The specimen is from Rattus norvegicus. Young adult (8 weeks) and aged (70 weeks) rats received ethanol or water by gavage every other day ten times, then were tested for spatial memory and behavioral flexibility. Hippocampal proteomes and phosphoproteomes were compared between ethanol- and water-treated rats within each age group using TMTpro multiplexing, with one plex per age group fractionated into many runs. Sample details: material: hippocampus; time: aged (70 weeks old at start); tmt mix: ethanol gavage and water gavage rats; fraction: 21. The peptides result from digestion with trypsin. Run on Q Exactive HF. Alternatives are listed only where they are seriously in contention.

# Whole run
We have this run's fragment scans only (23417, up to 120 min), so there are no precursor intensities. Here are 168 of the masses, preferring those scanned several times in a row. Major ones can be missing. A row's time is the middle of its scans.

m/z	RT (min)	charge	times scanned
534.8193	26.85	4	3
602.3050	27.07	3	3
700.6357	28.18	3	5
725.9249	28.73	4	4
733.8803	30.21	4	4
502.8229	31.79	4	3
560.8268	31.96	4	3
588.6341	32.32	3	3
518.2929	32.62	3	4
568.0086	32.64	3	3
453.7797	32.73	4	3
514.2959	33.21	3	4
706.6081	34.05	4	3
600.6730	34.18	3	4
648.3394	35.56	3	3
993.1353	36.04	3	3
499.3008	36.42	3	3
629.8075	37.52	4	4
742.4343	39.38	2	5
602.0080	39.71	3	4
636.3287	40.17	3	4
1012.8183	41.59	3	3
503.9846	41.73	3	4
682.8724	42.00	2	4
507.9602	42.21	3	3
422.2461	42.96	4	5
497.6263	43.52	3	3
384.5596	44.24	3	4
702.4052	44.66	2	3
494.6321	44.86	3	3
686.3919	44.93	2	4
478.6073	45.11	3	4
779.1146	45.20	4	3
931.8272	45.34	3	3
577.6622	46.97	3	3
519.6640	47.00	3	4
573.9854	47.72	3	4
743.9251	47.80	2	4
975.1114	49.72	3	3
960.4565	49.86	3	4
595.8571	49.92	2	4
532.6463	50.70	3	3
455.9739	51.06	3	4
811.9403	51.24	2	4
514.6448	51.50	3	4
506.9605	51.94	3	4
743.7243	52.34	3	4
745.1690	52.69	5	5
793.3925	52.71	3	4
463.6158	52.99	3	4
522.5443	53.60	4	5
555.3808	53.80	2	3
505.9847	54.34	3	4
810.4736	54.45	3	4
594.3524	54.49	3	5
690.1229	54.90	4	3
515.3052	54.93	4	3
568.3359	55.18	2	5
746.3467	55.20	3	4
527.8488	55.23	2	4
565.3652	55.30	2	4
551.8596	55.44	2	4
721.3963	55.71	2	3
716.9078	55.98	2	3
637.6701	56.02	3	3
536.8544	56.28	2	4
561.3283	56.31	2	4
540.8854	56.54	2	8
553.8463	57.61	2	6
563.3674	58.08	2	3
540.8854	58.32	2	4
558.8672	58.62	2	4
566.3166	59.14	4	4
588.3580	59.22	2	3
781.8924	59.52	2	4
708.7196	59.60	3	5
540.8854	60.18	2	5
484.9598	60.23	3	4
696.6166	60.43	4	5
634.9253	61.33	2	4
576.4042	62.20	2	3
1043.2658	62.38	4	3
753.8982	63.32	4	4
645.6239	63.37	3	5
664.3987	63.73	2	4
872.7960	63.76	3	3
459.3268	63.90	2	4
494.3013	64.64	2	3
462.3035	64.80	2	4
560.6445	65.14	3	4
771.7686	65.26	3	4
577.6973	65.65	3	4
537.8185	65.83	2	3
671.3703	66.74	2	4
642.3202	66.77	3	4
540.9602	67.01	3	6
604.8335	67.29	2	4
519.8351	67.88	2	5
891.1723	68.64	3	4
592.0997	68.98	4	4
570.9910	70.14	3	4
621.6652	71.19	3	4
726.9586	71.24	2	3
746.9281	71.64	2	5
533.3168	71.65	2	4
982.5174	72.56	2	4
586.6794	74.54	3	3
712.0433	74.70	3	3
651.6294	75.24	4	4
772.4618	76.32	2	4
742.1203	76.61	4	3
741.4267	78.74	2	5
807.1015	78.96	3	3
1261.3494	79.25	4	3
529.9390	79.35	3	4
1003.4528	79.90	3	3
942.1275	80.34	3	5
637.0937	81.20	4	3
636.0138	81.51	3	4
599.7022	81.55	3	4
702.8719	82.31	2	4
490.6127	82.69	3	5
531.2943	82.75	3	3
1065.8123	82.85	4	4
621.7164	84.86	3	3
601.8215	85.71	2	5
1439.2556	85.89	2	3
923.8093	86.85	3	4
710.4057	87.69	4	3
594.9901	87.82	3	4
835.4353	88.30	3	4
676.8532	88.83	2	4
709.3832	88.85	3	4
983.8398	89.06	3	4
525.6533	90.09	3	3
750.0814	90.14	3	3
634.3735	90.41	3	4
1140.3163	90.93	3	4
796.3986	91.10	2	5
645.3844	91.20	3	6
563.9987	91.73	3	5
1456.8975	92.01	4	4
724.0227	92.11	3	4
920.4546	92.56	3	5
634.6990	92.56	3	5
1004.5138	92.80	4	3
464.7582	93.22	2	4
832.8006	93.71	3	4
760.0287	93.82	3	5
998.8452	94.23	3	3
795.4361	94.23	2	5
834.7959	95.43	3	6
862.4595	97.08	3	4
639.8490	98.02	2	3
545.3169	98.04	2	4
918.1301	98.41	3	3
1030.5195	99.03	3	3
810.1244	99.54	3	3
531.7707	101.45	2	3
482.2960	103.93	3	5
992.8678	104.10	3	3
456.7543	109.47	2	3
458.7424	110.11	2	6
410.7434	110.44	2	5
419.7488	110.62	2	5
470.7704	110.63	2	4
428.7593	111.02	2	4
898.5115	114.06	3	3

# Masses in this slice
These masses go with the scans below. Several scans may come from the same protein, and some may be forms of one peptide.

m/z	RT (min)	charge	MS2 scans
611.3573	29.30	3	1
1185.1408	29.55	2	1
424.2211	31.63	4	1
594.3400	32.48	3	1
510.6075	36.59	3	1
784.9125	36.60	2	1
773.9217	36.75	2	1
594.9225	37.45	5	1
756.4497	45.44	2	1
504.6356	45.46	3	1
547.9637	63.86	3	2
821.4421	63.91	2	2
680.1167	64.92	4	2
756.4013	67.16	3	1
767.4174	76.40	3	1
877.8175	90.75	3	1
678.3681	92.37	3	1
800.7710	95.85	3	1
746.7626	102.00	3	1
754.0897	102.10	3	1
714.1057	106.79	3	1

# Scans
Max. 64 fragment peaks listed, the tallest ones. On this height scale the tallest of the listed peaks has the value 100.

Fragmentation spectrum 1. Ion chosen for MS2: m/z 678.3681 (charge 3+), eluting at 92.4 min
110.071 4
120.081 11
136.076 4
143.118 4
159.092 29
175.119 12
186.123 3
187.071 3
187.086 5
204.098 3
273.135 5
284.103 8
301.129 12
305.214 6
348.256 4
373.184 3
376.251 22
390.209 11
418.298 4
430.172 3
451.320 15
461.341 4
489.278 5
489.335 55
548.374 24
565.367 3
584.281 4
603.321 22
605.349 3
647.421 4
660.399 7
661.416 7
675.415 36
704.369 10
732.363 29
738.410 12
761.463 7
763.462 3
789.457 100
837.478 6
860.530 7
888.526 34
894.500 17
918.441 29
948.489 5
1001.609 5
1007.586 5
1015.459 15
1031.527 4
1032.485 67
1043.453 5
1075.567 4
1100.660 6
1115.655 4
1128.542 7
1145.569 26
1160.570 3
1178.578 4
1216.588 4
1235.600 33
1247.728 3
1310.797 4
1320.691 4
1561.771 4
Peak identities:
y1 175.12
y3 390.21
y4 489.28
y5 603.32
y6 732.36
y7 918.44
y8 1032.49
y9 1145.57
b1 376.25
b2 489.34
b3 675.42
b4 789.46
b5 888.53
b6 1001.61
b7 1115.66
y3-NH3 373.18
y8-NH3 1015.46
y9-NH3 1128.54
a1 348.26
a2 461.34
a3 647.42
a4 761.46
a5 860.53
int WN-CO 273.14
int WN 301.13
int NWE 430.17
immonium W 159.09
cleaved tag 305.21
Likeliest peptide: [+304.2071]-AIWNVINWENVSQR
Match confidence: confident, 99%

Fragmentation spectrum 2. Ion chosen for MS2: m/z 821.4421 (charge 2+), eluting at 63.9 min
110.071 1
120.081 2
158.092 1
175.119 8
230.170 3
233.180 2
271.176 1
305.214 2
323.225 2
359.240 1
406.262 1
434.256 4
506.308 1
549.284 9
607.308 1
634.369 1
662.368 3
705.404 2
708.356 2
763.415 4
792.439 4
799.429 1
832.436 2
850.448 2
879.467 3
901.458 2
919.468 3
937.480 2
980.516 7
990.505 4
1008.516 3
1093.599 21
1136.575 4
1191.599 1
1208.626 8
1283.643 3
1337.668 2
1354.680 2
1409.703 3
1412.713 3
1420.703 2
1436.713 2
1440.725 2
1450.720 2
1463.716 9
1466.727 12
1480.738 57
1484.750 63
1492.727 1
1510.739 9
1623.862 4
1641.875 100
Peak identities:
y1 175.12
y3 359.24
y4 506.31
y5 634.37
y6 705.40
y7 792.44
y8 879.47
y9 980.52
y10 1093.60
y11 1208.63
b1 434.26
b2 549.28
b3 662.37
b4 763.42
b5 850.45
b6 937.48
b7 1008.52
b8 1136.58
b9 1283.64
b10 1354.68
y1-NH3 158.09
y2-NH3 271.18
y11-NH3 1191.60
b5-H2O 832.44
b6-H2O 919.47
b7-H2O 990.51
a1 406.26
prec 1641.88
immonium F 120.08
cleaved tag 305.21
Likeliest peptide: [+304.2071]-EDITSSAQFALR
Match confidence: confident, 99%

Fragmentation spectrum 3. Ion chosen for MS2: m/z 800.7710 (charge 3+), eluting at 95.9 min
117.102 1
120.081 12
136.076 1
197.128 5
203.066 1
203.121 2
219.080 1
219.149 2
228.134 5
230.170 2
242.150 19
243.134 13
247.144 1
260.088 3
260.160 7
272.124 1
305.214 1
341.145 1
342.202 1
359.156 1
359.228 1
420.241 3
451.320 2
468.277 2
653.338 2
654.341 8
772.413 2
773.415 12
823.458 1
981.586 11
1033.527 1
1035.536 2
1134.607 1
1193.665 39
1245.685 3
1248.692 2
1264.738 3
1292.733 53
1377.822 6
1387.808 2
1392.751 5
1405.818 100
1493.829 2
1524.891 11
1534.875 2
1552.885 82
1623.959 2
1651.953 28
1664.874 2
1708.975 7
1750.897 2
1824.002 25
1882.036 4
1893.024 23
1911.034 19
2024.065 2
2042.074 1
Peak identities:
y2 260.16
y3 359.23
b1 420.24
b3 981.59
b5 1193.67
b6 1292.73
b7 1405.82
b8 1552.89
b9 1651.95
b10 1708.98
b11 1824.00
b12 1911.03
b13 2042.07
y2-H2O 242.15
y2-NH3 243.13
y3-NH3 342.20
b7-H2O 1387.81
b8-H2O 1534.88
b12-H2O 1893.02
b13-H2O 2024.07
a6 1264.74
a7 1377.82
a8 1524.89
a9 1623.96
int DS 203.07
int SM 219.08
int FV-CO 219.15
int VQ 228.13
int FV 247.14
int GDS 260.09
int VGD 272.12
int VGDS 359.16
immonium F 120.08
cleaved tag 305.21
Likeliest peptide: [+304.2071]-DK[+304.2071]EPDVLFVGDSMVQL
Match confidence: confident, 99%

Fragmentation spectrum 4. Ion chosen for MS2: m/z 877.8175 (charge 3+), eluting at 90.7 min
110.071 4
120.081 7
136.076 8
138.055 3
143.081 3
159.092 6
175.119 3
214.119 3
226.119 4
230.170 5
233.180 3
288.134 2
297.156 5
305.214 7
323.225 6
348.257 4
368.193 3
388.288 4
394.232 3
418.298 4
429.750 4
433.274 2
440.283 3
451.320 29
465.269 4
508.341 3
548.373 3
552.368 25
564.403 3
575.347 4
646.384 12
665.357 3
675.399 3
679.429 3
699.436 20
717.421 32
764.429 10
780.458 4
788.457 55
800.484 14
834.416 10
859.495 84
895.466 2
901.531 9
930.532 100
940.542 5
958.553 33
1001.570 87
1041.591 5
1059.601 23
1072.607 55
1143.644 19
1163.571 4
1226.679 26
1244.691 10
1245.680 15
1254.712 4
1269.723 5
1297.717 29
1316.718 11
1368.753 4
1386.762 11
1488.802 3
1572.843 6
Peak identities:
y1 451.32
y2 552.37
y3 699.44
y4 800.48
y5 901.53
y6 958.55
y7 1059.60
y8 1245.68
y9 1316.72
y11 1488.80
b1 433.27
b3 575.35
b4 646.38
b5 717.42
b6 788.46
b7 859.50
b8 930.53
b9 1001.57
b10 1072.61
b11 1143.64
b12 1244.69
b14 1386.76
b15 1572.84
y6-H2O 940.54
y7-H2O 1041.59
b12-H2O 1226.68
b13-H2O 1297.72
b14-H2O 1368.75
int AA 143.08
int AAA 214.12
int WT 288.13
immonium F 120.08
immonium W 159.09
cleaved tag 305.21
Likeliest peptide: [+304.2071]-QAAAAAAAAAATAAWTGTTFTK[+304.2071]
Match confidence: confident, 99%

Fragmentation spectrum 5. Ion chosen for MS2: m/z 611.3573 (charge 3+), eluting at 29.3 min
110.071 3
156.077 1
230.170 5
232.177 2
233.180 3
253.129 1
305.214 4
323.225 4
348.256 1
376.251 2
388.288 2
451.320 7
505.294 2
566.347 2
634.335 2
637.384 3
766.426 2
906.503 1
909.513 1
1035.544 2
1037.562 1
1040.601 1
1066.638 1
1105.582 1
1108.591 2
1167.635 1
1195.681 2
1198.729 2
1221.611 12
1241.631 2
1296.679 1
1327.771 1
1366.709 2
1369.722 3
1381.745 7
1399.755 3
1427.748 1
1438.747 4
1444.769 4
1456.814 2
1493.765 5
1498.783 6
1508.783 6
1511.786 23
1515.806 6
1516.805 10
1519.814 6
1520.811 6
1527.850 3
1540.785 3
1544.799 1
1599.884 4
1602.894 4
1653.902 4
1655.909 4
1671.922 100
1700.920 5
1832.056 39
Peak identities:
y1 451.32
y2 566.35
y3 637.38
y4 766.43
y5 1198.73
y6 1327.77
y7 1456.81
b1 376.25
b2 505.29
b3 634.34
b4 1066.64
b5 1195.68
b7 1381.75
a1 348.26
prec 1832.06
cleaved tag 305.21
Likeliest peptide: [+304.2071]-AEEK[+304.2071]EADK[+304.2071]
Match confidence: probable, 90%

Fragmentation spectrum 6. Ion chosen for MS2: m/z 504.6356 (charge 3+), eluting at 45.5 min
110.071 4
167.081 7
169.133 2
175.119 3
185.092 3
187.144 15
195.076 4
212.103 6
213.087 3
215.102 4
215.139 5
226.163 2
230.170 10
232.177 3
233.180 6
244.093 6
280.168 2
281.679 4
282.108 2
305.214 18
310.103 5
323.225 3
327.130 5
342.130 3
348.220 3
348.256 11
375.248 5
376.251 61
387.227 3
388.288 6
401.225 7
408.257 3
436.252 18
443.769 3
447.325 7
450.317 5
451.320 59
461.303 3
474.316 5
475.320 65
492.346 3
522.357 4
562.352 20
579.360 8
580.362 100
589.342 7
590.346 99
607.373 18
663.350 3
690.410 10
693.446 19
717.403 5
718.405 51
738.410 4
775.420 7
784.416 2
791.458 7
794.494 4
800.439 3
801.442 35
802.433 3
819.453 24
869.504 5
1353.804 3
Peak identities:
y1 451.32
y1^2 226.16
y2 580.36
y3 693.45
y4 794.49
b1 376.25
b2 475.32
b3 590.35
b4 718.41
b5 819.45
y2-H2O^2 281.68
b5-H2O 801.44
b5-NH3 802.43
a1 348.26
a2 447.33
a3 562.35
a4 690.41
a5 791.46
int TI-CO 187.14
int VD 215.10
int TI 215.14
int DQ 244.09
cleaved tag 305.21
Likeliest peptide: [+304.2071]-AVDQTIEK[+304.2071]
Match confidence: confident, 99%

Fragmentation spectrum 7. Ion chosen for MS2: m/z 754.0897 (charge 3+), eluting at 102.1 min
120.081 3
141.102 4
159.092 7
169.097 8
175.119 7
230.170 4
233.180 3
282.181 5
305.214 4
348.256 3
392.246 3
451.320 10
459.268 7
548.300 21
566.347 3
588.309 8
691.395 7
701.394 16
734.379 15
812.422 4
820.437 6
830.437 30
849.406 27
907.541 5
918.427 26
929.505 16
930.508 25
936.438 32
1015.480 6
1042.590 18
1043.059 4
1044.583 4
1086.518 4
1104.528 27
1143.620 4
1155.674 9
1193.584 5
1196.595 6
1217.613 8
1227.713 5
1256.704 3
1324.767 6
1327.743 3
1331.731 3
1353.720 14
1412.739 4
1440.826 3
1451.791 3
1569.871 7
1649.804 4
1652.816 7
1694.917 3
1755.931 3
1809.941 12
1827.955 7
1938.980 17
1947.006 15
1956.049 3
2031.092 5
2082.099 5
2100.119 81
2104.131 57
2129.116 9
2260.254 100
Peak identities:
y1 451.32
y2 566.35
y5 907.54
y7 1143.62
y8 1256.70
y9 1327.74
y10 1440.83
y11 1569.87
y13 1755.93
b1 392.25
b4 691.40
b5 820.44
b10 1353.72
b13 1694.92
b14 1809.94
prec 2260.25
cleaved tag 305.21
Likeliest peptide: [+304.2071]-SLADELALVDVLEDK[+304.2071] and a sodium ion in place of a proton (+21.982 Da), position not fixed by the fragments
Match confidence: possible, 40%
Close rivals: something else (possible, 60%)

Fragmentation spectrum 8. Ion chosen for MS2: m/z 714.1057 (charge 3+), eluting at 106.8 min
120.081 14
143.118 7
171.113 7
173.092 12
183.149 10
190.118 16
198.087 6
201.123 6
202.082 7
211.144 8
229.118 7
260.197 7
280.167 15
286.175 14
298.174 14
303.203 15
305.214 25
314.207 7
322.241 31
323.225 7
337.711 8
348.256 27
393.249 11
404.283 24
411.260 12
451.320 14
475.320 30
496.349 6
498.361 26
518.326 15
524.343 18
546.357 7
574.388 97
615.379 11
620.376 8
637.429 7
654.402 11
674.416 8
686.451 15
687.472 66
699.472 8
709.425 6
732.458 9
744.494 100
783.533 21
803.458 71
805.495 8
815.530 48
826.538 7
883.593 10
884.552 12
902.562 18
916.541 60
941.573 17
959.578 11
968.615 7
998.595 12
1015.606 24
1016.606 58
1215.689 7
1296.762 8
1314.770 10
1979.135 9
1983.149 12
Peak identities: no ion series assigned
Likeliest peptide: no peptide assigned

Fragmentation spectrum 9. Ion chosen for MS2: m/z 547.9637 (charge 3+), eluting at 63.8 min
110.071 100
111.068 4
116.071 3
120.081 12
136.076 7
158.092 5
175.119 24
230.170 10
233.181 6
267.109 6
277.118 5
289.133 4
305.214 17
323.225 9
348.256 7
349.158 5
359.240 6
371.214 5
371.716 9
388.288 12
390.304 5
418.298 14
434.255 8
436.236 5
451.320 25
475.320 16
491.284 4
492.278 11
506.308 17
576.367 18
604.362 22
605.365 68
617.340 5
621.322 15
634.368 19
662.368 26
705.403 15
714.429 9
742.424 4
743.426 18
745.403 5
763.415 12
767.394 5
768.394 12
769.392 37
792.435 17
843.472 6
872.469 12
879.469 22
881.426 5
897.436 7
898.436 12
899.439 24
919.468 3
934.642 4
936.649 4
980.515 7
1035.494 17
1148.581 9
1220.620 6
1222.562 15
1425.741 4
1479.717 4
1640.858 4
Same neutral mass as scan 2, in a different charge state and at about the same time. Recurring here: scan 2's y1, y3, y4, y5, y6, y7, y8 and y9.
Peak identities:
y1 175.12
y3 359.24
y4 506.31
y5 634.37
y6 705.40
y7 792.44
y8 879.47
y9 980.52
b1 434.26
b3 662.37
b4 763.42
y1-NH3 158.09
y5-NH3 617.34
b4-H2O 745.40
b6-H2O 919.47
immonium F 120.08
cleaved tag 305.21
Likeliest peptide: [+304.2071]-EDITSSAQFALR
Match confidence: confident, 99%

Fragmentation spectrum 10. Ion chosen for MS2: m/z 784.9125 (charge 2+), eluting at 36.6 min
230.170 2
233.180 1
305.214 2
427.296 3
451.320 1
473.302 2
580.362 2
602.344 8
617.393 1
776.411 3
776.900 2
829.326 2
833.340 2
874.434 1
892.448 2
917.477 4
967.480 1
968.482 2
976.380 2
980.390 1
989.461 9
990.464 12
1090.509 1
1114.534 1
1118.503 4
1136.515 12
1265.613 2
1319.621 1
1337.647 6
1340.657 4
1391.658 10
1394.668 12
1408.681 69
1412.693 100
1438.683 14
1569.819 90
Peak identities: no ion series assigned
Likeliest peptide: no reliable match

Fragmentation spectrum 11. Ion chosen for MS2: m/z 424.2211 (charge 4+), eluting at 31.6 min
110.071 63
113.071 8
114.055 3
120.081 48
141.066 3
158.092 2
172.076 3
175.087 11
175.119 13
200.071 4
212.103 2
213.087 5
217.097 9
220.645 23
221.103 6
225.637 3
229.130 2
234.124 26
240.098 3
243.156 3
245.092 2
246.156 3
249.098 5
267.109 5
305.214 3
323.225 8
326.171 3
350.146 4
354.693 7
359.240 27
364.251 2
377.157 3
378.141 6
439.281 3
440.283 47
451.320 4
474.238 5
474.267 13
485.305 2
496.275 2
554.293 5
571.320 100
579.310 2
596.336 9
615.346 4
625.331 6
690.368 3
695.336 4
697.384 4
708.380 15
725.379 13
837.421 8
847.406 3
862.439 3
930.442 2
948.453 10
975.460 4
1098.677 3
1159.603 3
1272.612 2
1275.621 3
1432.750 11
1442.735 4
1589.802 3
Peak identities:
y1 175.12
y2 246.16
y3 359.24
y4 474.27
y5 571.32
y6 708.38
y6^2 354.69
y7 837.42
y10 1275.62
y1-NH3 158.09
y2-NH3 229.13
y5-NH3 554.29
y6-H2O 690.37
y8-NH3 948.45
y8-H2O^2 474.24
int PD 213.09
int EH-H2O 249.10
int EH 267.11
int PDL 326.17
int HPD 350.15
immonium H 110.07
immonium F 120.08
cleaved tag 305.21
Likeliest peptide: [+304.2071]-NFYQEHPDLAR
Match confidence: confident, 99%

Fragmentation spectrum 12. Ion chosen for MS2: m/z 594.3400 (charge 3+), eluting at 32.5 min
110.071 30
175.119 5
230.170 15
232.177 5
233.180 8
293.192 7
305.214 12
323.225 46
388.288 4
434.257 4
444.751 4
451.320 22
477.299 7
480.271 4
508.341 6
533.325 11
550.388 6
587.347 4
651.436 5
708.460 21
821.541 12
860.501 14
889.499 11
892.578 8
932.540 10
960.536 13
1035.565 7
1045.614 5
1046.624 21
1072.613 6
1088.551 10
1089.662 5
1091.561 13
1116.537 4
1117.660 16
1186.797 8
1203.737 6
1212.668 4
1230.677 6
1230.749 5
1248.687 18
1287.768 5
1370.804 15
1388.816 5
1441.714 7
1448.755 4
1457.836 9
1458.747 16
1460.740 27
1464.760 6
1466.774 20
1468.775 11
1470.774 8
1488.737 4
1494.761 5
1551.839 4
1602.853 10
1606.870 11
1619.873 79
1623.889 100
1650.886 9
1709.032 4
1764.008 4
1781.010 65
Peak identities:
y1 451.32
y2 508.34
y7 1035.57
y9 1248.69
b2 533.33
y9-H2O 1230.68
prec 1781.01
cleaved tag 305.21
Likeliest peptide: [+304.2071]-IDGRPTEAEGK[+304.2071]
Match confidence: possible, 55%
Close rivals: something else (possible, 45%)

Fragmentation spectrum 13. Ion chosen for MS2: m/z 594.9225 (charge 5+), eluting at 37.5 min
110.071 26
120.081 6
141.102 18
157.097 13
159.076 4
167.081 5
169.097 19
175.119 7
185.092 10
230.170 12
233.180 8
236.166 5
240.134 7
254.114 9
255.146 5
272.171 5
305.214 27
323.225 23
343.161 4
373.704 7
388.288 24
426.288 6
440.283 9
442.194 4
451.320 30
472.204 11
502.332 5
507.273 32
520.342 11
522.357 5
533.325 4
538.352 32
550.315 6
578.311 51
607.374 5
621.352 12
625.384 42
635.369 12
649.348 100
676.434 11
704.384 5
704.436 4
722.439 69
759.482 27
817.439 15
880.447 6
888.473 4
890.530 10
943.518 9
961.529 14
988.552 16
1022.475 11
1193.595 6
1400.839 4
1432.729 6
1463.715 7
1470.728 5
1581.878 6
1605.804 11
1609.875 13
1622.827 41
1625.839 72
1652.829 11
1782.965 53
Peak identities:
y1 451.32
y2 538.35
y3 625.38
y4 722.44
y6 890.53
b2 507.27
b3 578.31
b4 649.35
b6 817.44
b7 888.47
b11 1609.88
y2-H2O 520.34
y3-H2O 607.37
a3 550.32
a4 621.35
a11 1581.88
int AP-CO 141.10
int PS-CO 157.10
int AS 159.08
int PS-H2O 167.08
int AP 169.10
int PS 185.09
int AAP 240.13
int PSSA 343.16
int PAASD 442.19
int PSSAE 472.20
int DSK[+304.2071] 635.37
cleaved tag 305.21
Likeliest peptide: [+304.2071]-SDAAPAASDSK[+304.2071]PSSAEPAPSSK[+304.2071]
Match confidence: confident, 99%

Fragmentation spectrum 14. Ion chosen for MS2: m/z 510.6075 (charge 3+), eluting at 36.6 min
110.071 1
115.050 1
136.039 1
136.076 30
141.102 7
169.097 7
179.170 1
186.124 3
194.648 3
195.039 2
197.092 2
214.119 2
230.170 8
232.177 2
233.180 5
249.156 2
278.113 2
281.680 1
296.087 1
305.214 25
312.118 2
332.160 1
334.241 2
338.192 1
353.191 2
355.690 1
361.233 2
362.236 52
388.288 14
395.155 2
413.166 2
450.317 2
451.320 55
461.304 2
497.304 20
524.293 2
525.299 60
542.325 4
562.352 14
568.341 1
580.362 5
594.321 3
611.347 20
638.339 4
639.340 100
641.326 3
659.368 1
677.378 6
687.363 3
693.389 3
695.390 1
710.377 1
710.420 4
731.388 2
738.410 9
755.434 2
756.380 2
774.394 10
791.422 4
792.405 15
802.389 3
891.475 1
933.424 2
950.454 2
Peak identities:
y1 451.32
y2 580.36
y3 695.39
y4 792.41
y5 891.48
b1 362.24
b2 525.30
b3 639.34
b4 738.41
b6 950.45
y2-H2O 562.35
y2-H2O^2 281.68
y3-H2O 677.38
y4-H2O 774.39
b6-NH3 933.42
a1 334.24
a2 497.30
a3 611.35
a4 710.42
int VN[-17.0265]-CO 169.10
int NV-CO 186.12
int VN[-17.0265] 197.09
int NV 214.12
int YN 278.11
int VN[-17.0265]D 312.12
immonium Y 136.08
cleaved tag 305.21
Likeliest peptide: [+304.2071]-GYNVN[-17.0265]DEK[+304.2071]
Match confidence: probable, 90%

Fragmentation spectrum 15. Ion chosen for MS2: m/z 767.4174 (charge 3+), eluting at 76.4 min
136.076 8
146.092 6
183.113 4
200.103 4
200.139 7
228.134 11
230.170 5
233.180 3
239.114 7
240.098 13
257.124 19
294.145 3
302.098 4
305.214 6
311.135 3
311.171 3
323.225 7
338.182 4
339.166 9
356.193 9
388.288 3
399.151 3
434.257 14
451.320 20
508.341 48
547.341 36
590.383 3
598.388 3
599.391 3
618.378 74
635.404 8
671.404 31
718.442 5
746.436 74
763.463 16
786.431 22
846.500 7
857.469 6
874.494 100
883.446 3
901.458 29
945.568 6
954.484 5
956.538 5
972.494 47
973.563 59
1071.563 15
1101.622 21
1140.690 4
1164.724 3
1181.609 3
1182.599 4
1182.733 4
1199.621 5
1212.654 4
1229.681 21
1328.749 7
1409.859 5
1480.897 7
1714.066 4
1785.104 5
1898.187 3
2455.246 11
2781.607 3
Peak identities:
y1 451.32
y2 508.34
y3 671.40
y4 786.43
y5 901.46
y6 972.49
y7 1071.56
y8 1199.62
b1 434.26
b2 547.34
b3 618.38
b4 746.44
b5 874.49
b6 973.56
b7 1101.62
b8 1229.68
b9 1328.75
y5-H2O 883.45
y6-H2O 954.48
y8-H2O 1181.61
y8-NH3 1182.60
b5-NH3 857.47
b6-NH3 956.54
b8-NH3 1212.65
a3 590.38
a4 718.44
a5 846.50
a6 945.57
int AQ 200.10
int QV-CO 200.14
int QV 228.13
int QQ 257.12
int ADD 302.10
int QQV 356.19
immonium Y 136.08
cleaved tag 305.21
Likeliest peptide: [+304.2071]-ELAQQVQQVADDYGK[+304.2071]
Match confidence: confident, 99%

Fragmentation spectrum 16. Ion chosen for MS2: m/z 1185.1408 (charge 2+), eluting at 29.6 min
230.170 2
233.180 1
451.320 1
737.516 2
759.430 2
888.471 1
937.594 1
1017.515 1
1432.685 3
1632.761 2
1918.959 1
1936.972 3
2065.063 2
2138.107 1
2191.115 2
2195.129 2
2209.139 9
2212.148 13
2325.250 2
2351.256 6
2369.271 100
Peak identities:
y1 451.32
y5 888.47
y6 1017.52
y11 1432.69
y13 1632.76
b1 737.52
b3 937.59
b13 1918.96
prec 2369.27
Likeliest peptide: [+304.2071]-K[+304.2071]AEGAGTEEEGTQK[+304.2071] with a sodium ion in place of a proton (+21.982 Da) (unlocalised)
Match confidence: possible, 40%
Close rivals: something else (possible, 60%)

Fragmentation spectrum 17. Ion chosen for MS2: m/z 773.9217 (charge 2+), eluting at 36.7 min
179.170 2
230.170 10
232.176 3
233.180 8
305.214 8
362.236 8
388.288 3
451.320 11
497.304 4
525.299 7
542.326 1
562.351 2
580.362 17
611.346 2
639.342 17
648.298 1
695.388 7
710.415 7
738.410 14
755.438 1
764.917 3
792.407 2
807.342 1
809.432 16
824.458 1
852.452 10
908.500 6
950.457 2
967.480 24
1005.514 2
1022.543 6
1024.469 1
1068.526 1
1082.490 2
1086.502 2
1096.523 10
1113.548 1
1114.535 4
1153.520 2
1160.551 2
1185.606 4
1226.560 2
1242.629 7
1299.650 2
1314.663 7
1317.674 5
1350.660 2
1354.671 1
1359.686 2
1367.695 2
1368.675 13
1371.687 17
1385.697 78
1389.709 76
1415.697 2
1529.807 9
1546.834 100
Compared with scan 14, this peptide measures about 17.03 Da heavier. Shared peaks include that scan's b1, b2, b3, b4, y1, y2 and y3. Shifted by that mass: that scan's b6 to 967.48, y4 to 809.43, y5 to 908.50.
Peak identities:
y1 451.32
y2 580.36
y3 695.39
y4 809.43
y5 908.50
y6 1022.54
y7 1185.61
b1 362.24
b2 525.30
b3 639.34
b4 738.41
b5 852.45
b6 967.48
b7 1096.52
y2-H2O 562.35
y4-NH3 792.41
y6-NH3 1005.51
b6-NH3 950.46
a2 497.30
a3 611.35
a4 710.42
a5 824.46
a7 1068.53
prec-H2O^2 764.92
prec 1546.83
cleaved tag 305.21
Likeliest peptide: [+304.2071]-GYNVNDEK[+304.2071]
Match confidence: confident, 99%

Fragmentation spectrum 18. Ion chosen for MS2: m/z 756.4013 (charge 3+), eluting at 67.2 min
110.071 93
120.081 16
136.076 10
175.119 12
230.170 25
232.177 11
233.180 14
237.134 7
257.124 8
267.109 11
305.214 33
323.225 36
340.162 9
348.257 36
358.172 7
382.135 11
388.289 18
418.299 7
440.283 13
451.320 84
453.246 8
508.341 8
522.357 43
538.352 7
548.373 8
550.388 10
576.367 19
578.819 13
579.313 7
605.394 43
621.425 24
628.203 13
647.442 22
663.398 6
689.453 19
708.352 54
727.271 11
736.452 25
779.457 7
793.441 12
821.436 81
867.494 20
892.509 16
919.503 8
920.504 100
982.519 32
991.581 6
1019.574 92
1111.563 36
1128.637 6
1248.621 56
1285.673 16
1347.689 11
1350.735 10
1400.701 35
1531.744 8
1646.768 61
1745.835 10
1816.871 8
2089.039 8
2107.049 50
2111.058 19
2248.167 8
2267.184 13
Peak identities:
y1 451.32
y2 522.36
y3 621.43
y4 736.45
y5 867.49
y6 982.52
y7 1111.56
y8 1248.62
y9 1347.69
b2 579.31
b3 708.35
b4 821.44
b5 920.50
b6 1019.57
b7^2 578.82
b8 1285.67
b9 1400.70
b10 1531.74
b11 1646.77
b12 1745.84
b13 1816.87
a4 793.44
a5 892.51
a6 991.58
prec 2267.18
int VH 237.13
int HE 267.11
int HED 382.14
immonium H 110.07
immonium Y 136.08
cleaved tag 305.21
Likeliest peptide: [+304.2071]-Q[-17.0265]YELVVHEDMDVAK[+304.2071]
Match confidence: likely, 75%
Close rivals: something else (unlikely, 25%)

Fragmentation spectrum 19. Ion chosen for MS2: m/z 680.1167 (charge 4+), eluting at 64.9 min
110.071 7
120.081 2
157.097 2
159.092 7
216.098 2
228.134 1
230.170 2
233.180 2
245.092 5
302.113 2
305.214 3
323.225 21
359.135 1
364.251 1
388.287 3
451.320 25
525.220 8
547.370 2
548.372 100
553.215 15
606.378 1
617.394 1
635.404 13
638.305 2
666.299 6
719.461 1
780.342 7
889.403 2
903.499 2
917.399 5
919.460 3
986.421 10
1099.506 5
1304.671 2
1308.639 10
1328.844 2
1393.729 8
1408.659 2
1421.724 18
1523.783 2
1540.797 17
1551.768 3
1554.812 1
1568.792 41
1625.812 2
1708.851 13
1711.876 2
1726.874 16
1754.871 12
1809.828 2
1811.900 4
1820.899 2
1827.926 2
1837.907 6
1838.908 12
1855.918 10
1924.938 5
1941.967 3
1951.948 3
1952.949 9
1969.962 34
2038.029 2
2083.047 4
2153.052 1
Peak identities:
y1 451.32
y2 548.37
y3 635.40
b10 1308.64
b11 1421.72
b12 1568.79
b13 1754.87
b14 1855.92
b15 1969.96
b16 2083.05
y3-H2O 617.39
b12-NH3 1551.77
b14-H2O 1837.91
b14-NH3 1838.91
b14-H2O^2 919.46
b15-H2O 1951.95
b15-NH3 1952.95
b17-NH3 2153.05
a11 1393.73
a12 1540.80
a13 1726.87
a14 1827.93
a15 1941.97
int TN 216.10
int IN 228.13
immonium H 110.07
immonium F 120.08
immonium W 159.09
cleaved tag 305.21
Likeliest peptide: [+304.2071]-FN[-17.0265]GGGHINHSIFWTNLSPK[+304.2071]
Match confidence: unlikely, 35%
Close rivals: [+304.2071]-FNGGGHIN[-17.0265]HSIFWTNLSPK[+304.2071] (unlikely, 35%); something else (unlikely, 30%)

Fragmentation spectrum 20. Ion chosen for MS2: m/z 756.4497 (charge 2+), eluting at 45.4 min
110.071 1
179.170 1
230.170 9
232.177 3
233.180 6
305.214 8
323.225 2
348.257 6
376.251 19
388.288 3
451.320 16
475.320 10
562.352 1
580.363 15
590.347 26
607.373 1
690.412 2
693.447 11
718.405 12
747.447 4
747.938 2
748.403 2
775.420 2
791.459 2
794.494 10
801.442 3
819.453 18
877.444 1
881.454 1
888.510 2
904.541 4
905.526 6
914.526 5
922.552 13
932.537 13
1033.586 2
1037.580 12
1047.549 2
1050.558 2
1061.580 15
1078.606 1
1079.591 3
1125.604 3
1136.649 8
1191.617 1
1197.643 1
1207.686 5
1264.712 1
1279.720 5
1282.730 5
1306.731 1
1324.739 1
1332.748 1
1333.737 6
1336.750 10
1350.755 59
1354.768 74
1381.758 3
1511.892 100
The same neutral mass as scan 6, in a different charge state and at about the same time. Recurring here: scan 6's b2, b3, b4, b5, y1, y2, y3 and y4.
Peak identities:
y1 451.32
y2 580.36
y3 693.45
y4 794.49
y5 922.55
y6 1037.58
y7 1136.65
b1 376.25
b2 475.32
b3 590.35
b4 718.41
b5 819.45
b6 932.54
b7 1061.58
y5-H2O 904.54
y5-NH3 905.53
b5-H2O 801.44
b6-H2O 914.53
a1 348.26
a3 562.35
a4 690.41
a5 791.46
a7 1033.59
prec-H2O^2 747.45
prec-NH3^2 747.94
prec 1511.89
cleaved tag 305.21
Likeliest peptide: [+304.2071]-AVDQTIEK[+304.2071]
Match confidence: confident, 99%

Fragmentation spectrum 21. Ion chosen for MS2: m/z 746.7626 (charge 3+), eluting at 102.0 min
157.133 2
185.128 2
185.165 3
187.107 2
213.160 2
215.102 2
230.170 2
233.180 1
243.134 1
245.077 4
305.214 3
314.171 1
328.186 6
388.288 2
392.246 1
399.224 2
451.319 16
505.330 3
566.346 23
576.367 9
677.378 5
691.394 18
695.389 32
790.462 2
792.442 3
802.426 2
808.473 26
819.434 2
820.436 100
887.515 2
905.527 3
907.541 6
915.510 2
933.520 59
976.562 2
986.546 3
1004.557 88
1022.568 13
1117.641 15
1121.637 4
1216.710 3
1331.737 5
Peak identities:
y1 451.32
y2 566.35
y3 695.39
y4 808.47
y5 907.54
y6 1022.57
y7 1121.64
b1 392.25
b2 505.33
b3 576.37
b4 691.39
b5 820.44
b6 933.52
b7 1004.56
b8 1117.64
b9 1216.71
b10 1331.74
y3-H2O 677.38
y4-H2O 790.46
b5-H2O 802.43
b6-H2O 915.51
b7-H2O 986.55
a5 792.44
a6 905.53
a7 976.56
int LA-CO 157.13
int LA 185.13
int LV-CO 185.17
int VD-CO 187.11
int LV 213.16
int VD 215.10
int EL 243.13
int DE 245.08
int ELA 314.17
int LVD 328.19
int ALVD 399.22
cleaved tag 305.21
Likeliest peptide: [+304.2071]-SLADELALVDVLEDK[+304.2071]
Match confidence: confident, 99%

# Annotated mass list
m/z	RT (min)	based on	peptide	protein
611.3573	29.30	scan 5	[+304.2071]-AEEK[+304.2071]EADK[+304.2071]	Basp1
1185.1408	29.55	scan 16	[+304.2071]-K[+304.2071]AEGAGTEEEGTQK[+304.2071] with a sodium ion in place of a proton (+21.982 Da); the site is not settled (only a guess)	Basp1, if the peptide is right
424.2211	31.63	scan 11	[+304.2071]-NFYQEHPDLAR	Ddx5
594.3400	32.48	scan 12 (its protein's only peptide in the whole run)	[+304.2071]-IDGRPTEAEGK[+304.2071] (uncertain)	Cep104, if the peptide is right (rests on one peptide)
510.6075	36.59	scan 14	[+304.2071]-GYNVN[-17.0265]DEK[+304.2071]	Basp1
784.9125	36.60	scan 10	unknown	-
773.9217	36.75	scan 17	[+304.2071]-GYNVNDEK[+304.2071]	Basp1
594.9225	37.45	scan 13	[+304.2071]-SDAAPAASDSK[+304.2071]PSSAEPAPSSK[+304.2071]	Basp1
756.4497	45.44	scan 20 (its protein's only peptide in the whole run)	[+304.2071]-AVDQTIEK[+304.2071]	Scarb2 (rests on one peptide)
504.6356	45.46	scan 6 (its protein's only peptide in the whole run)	[+304.2071]-AVDQTIEK[+304.2071]	Scarb2 (rests on one peptide)
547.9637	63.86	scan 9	[+304.2071]-EDITSSAQFALR	Zfr
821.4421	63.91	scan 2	[+304.2071]-EDITSSAQFALR	Zfr
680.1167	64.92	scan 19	[+304.2071]-FN[-17.0265]GGGHINHSIFWTNLSPK[+304.2071] (only a guess)	Sod2, if the peptide is right
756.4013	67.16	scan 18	[+304.2071]-Q[-17.0265]YELVVHEDMDVAK[+304.2071] (uncertain)	Por, if the peptide is right
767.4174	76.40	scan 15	[+304.2071]-ELAQQVQQVADDYGK[+304.2071]	a variant or close relative of Ddx5
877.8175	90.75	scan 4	[+304.2071]-QAAAAAAAAAATAAWTGTTFTK[+304.2071]	Zfr
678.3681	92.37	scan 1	[+304.2071]-AIWNVINWENVSQR	Sod2
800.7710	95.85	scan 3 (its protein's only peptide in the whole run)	[+304.2071]-DK[+304.2071]EPDVLFVGDSMVQL	Pafah1b2 (rests on one peptide)
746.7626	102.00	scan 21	[+304.2071]-SLADELALVDVLEDK[+304.2071]	Ldhb
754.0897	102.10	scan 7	[+304.2071]-SLADELALVDVLEDK[+304.2071] with a sodium ion in place of a proton (+21.982 Da) (unlocalised) (only a guess)	Ldhb, if the peptide is right
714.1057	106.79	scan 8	unknown	-

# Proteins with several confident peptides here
- Scans 2, 4 and 9: 2 peptides of Zinc finger RNA-binding protein (Zfr, Q562A2). These scans cover residues 289-310 and 1007-1018 of its 1073 residues.
- Scans 5, 13, 14 and 17: 3 peptides of Brain abundant, membrane attached signal protein 1 (Basp1, A0ABK0LPS0). These scans cover residues 11-18, 69-76 and 158-179 of its 221 residues. Scan 16 may belong here too.
- Scans 11 and 15: 2 peptides of Probable ATP-dependent RNA helicase DDX5 (Ddx5, A0A8I6G4Y3) or of its close relatives.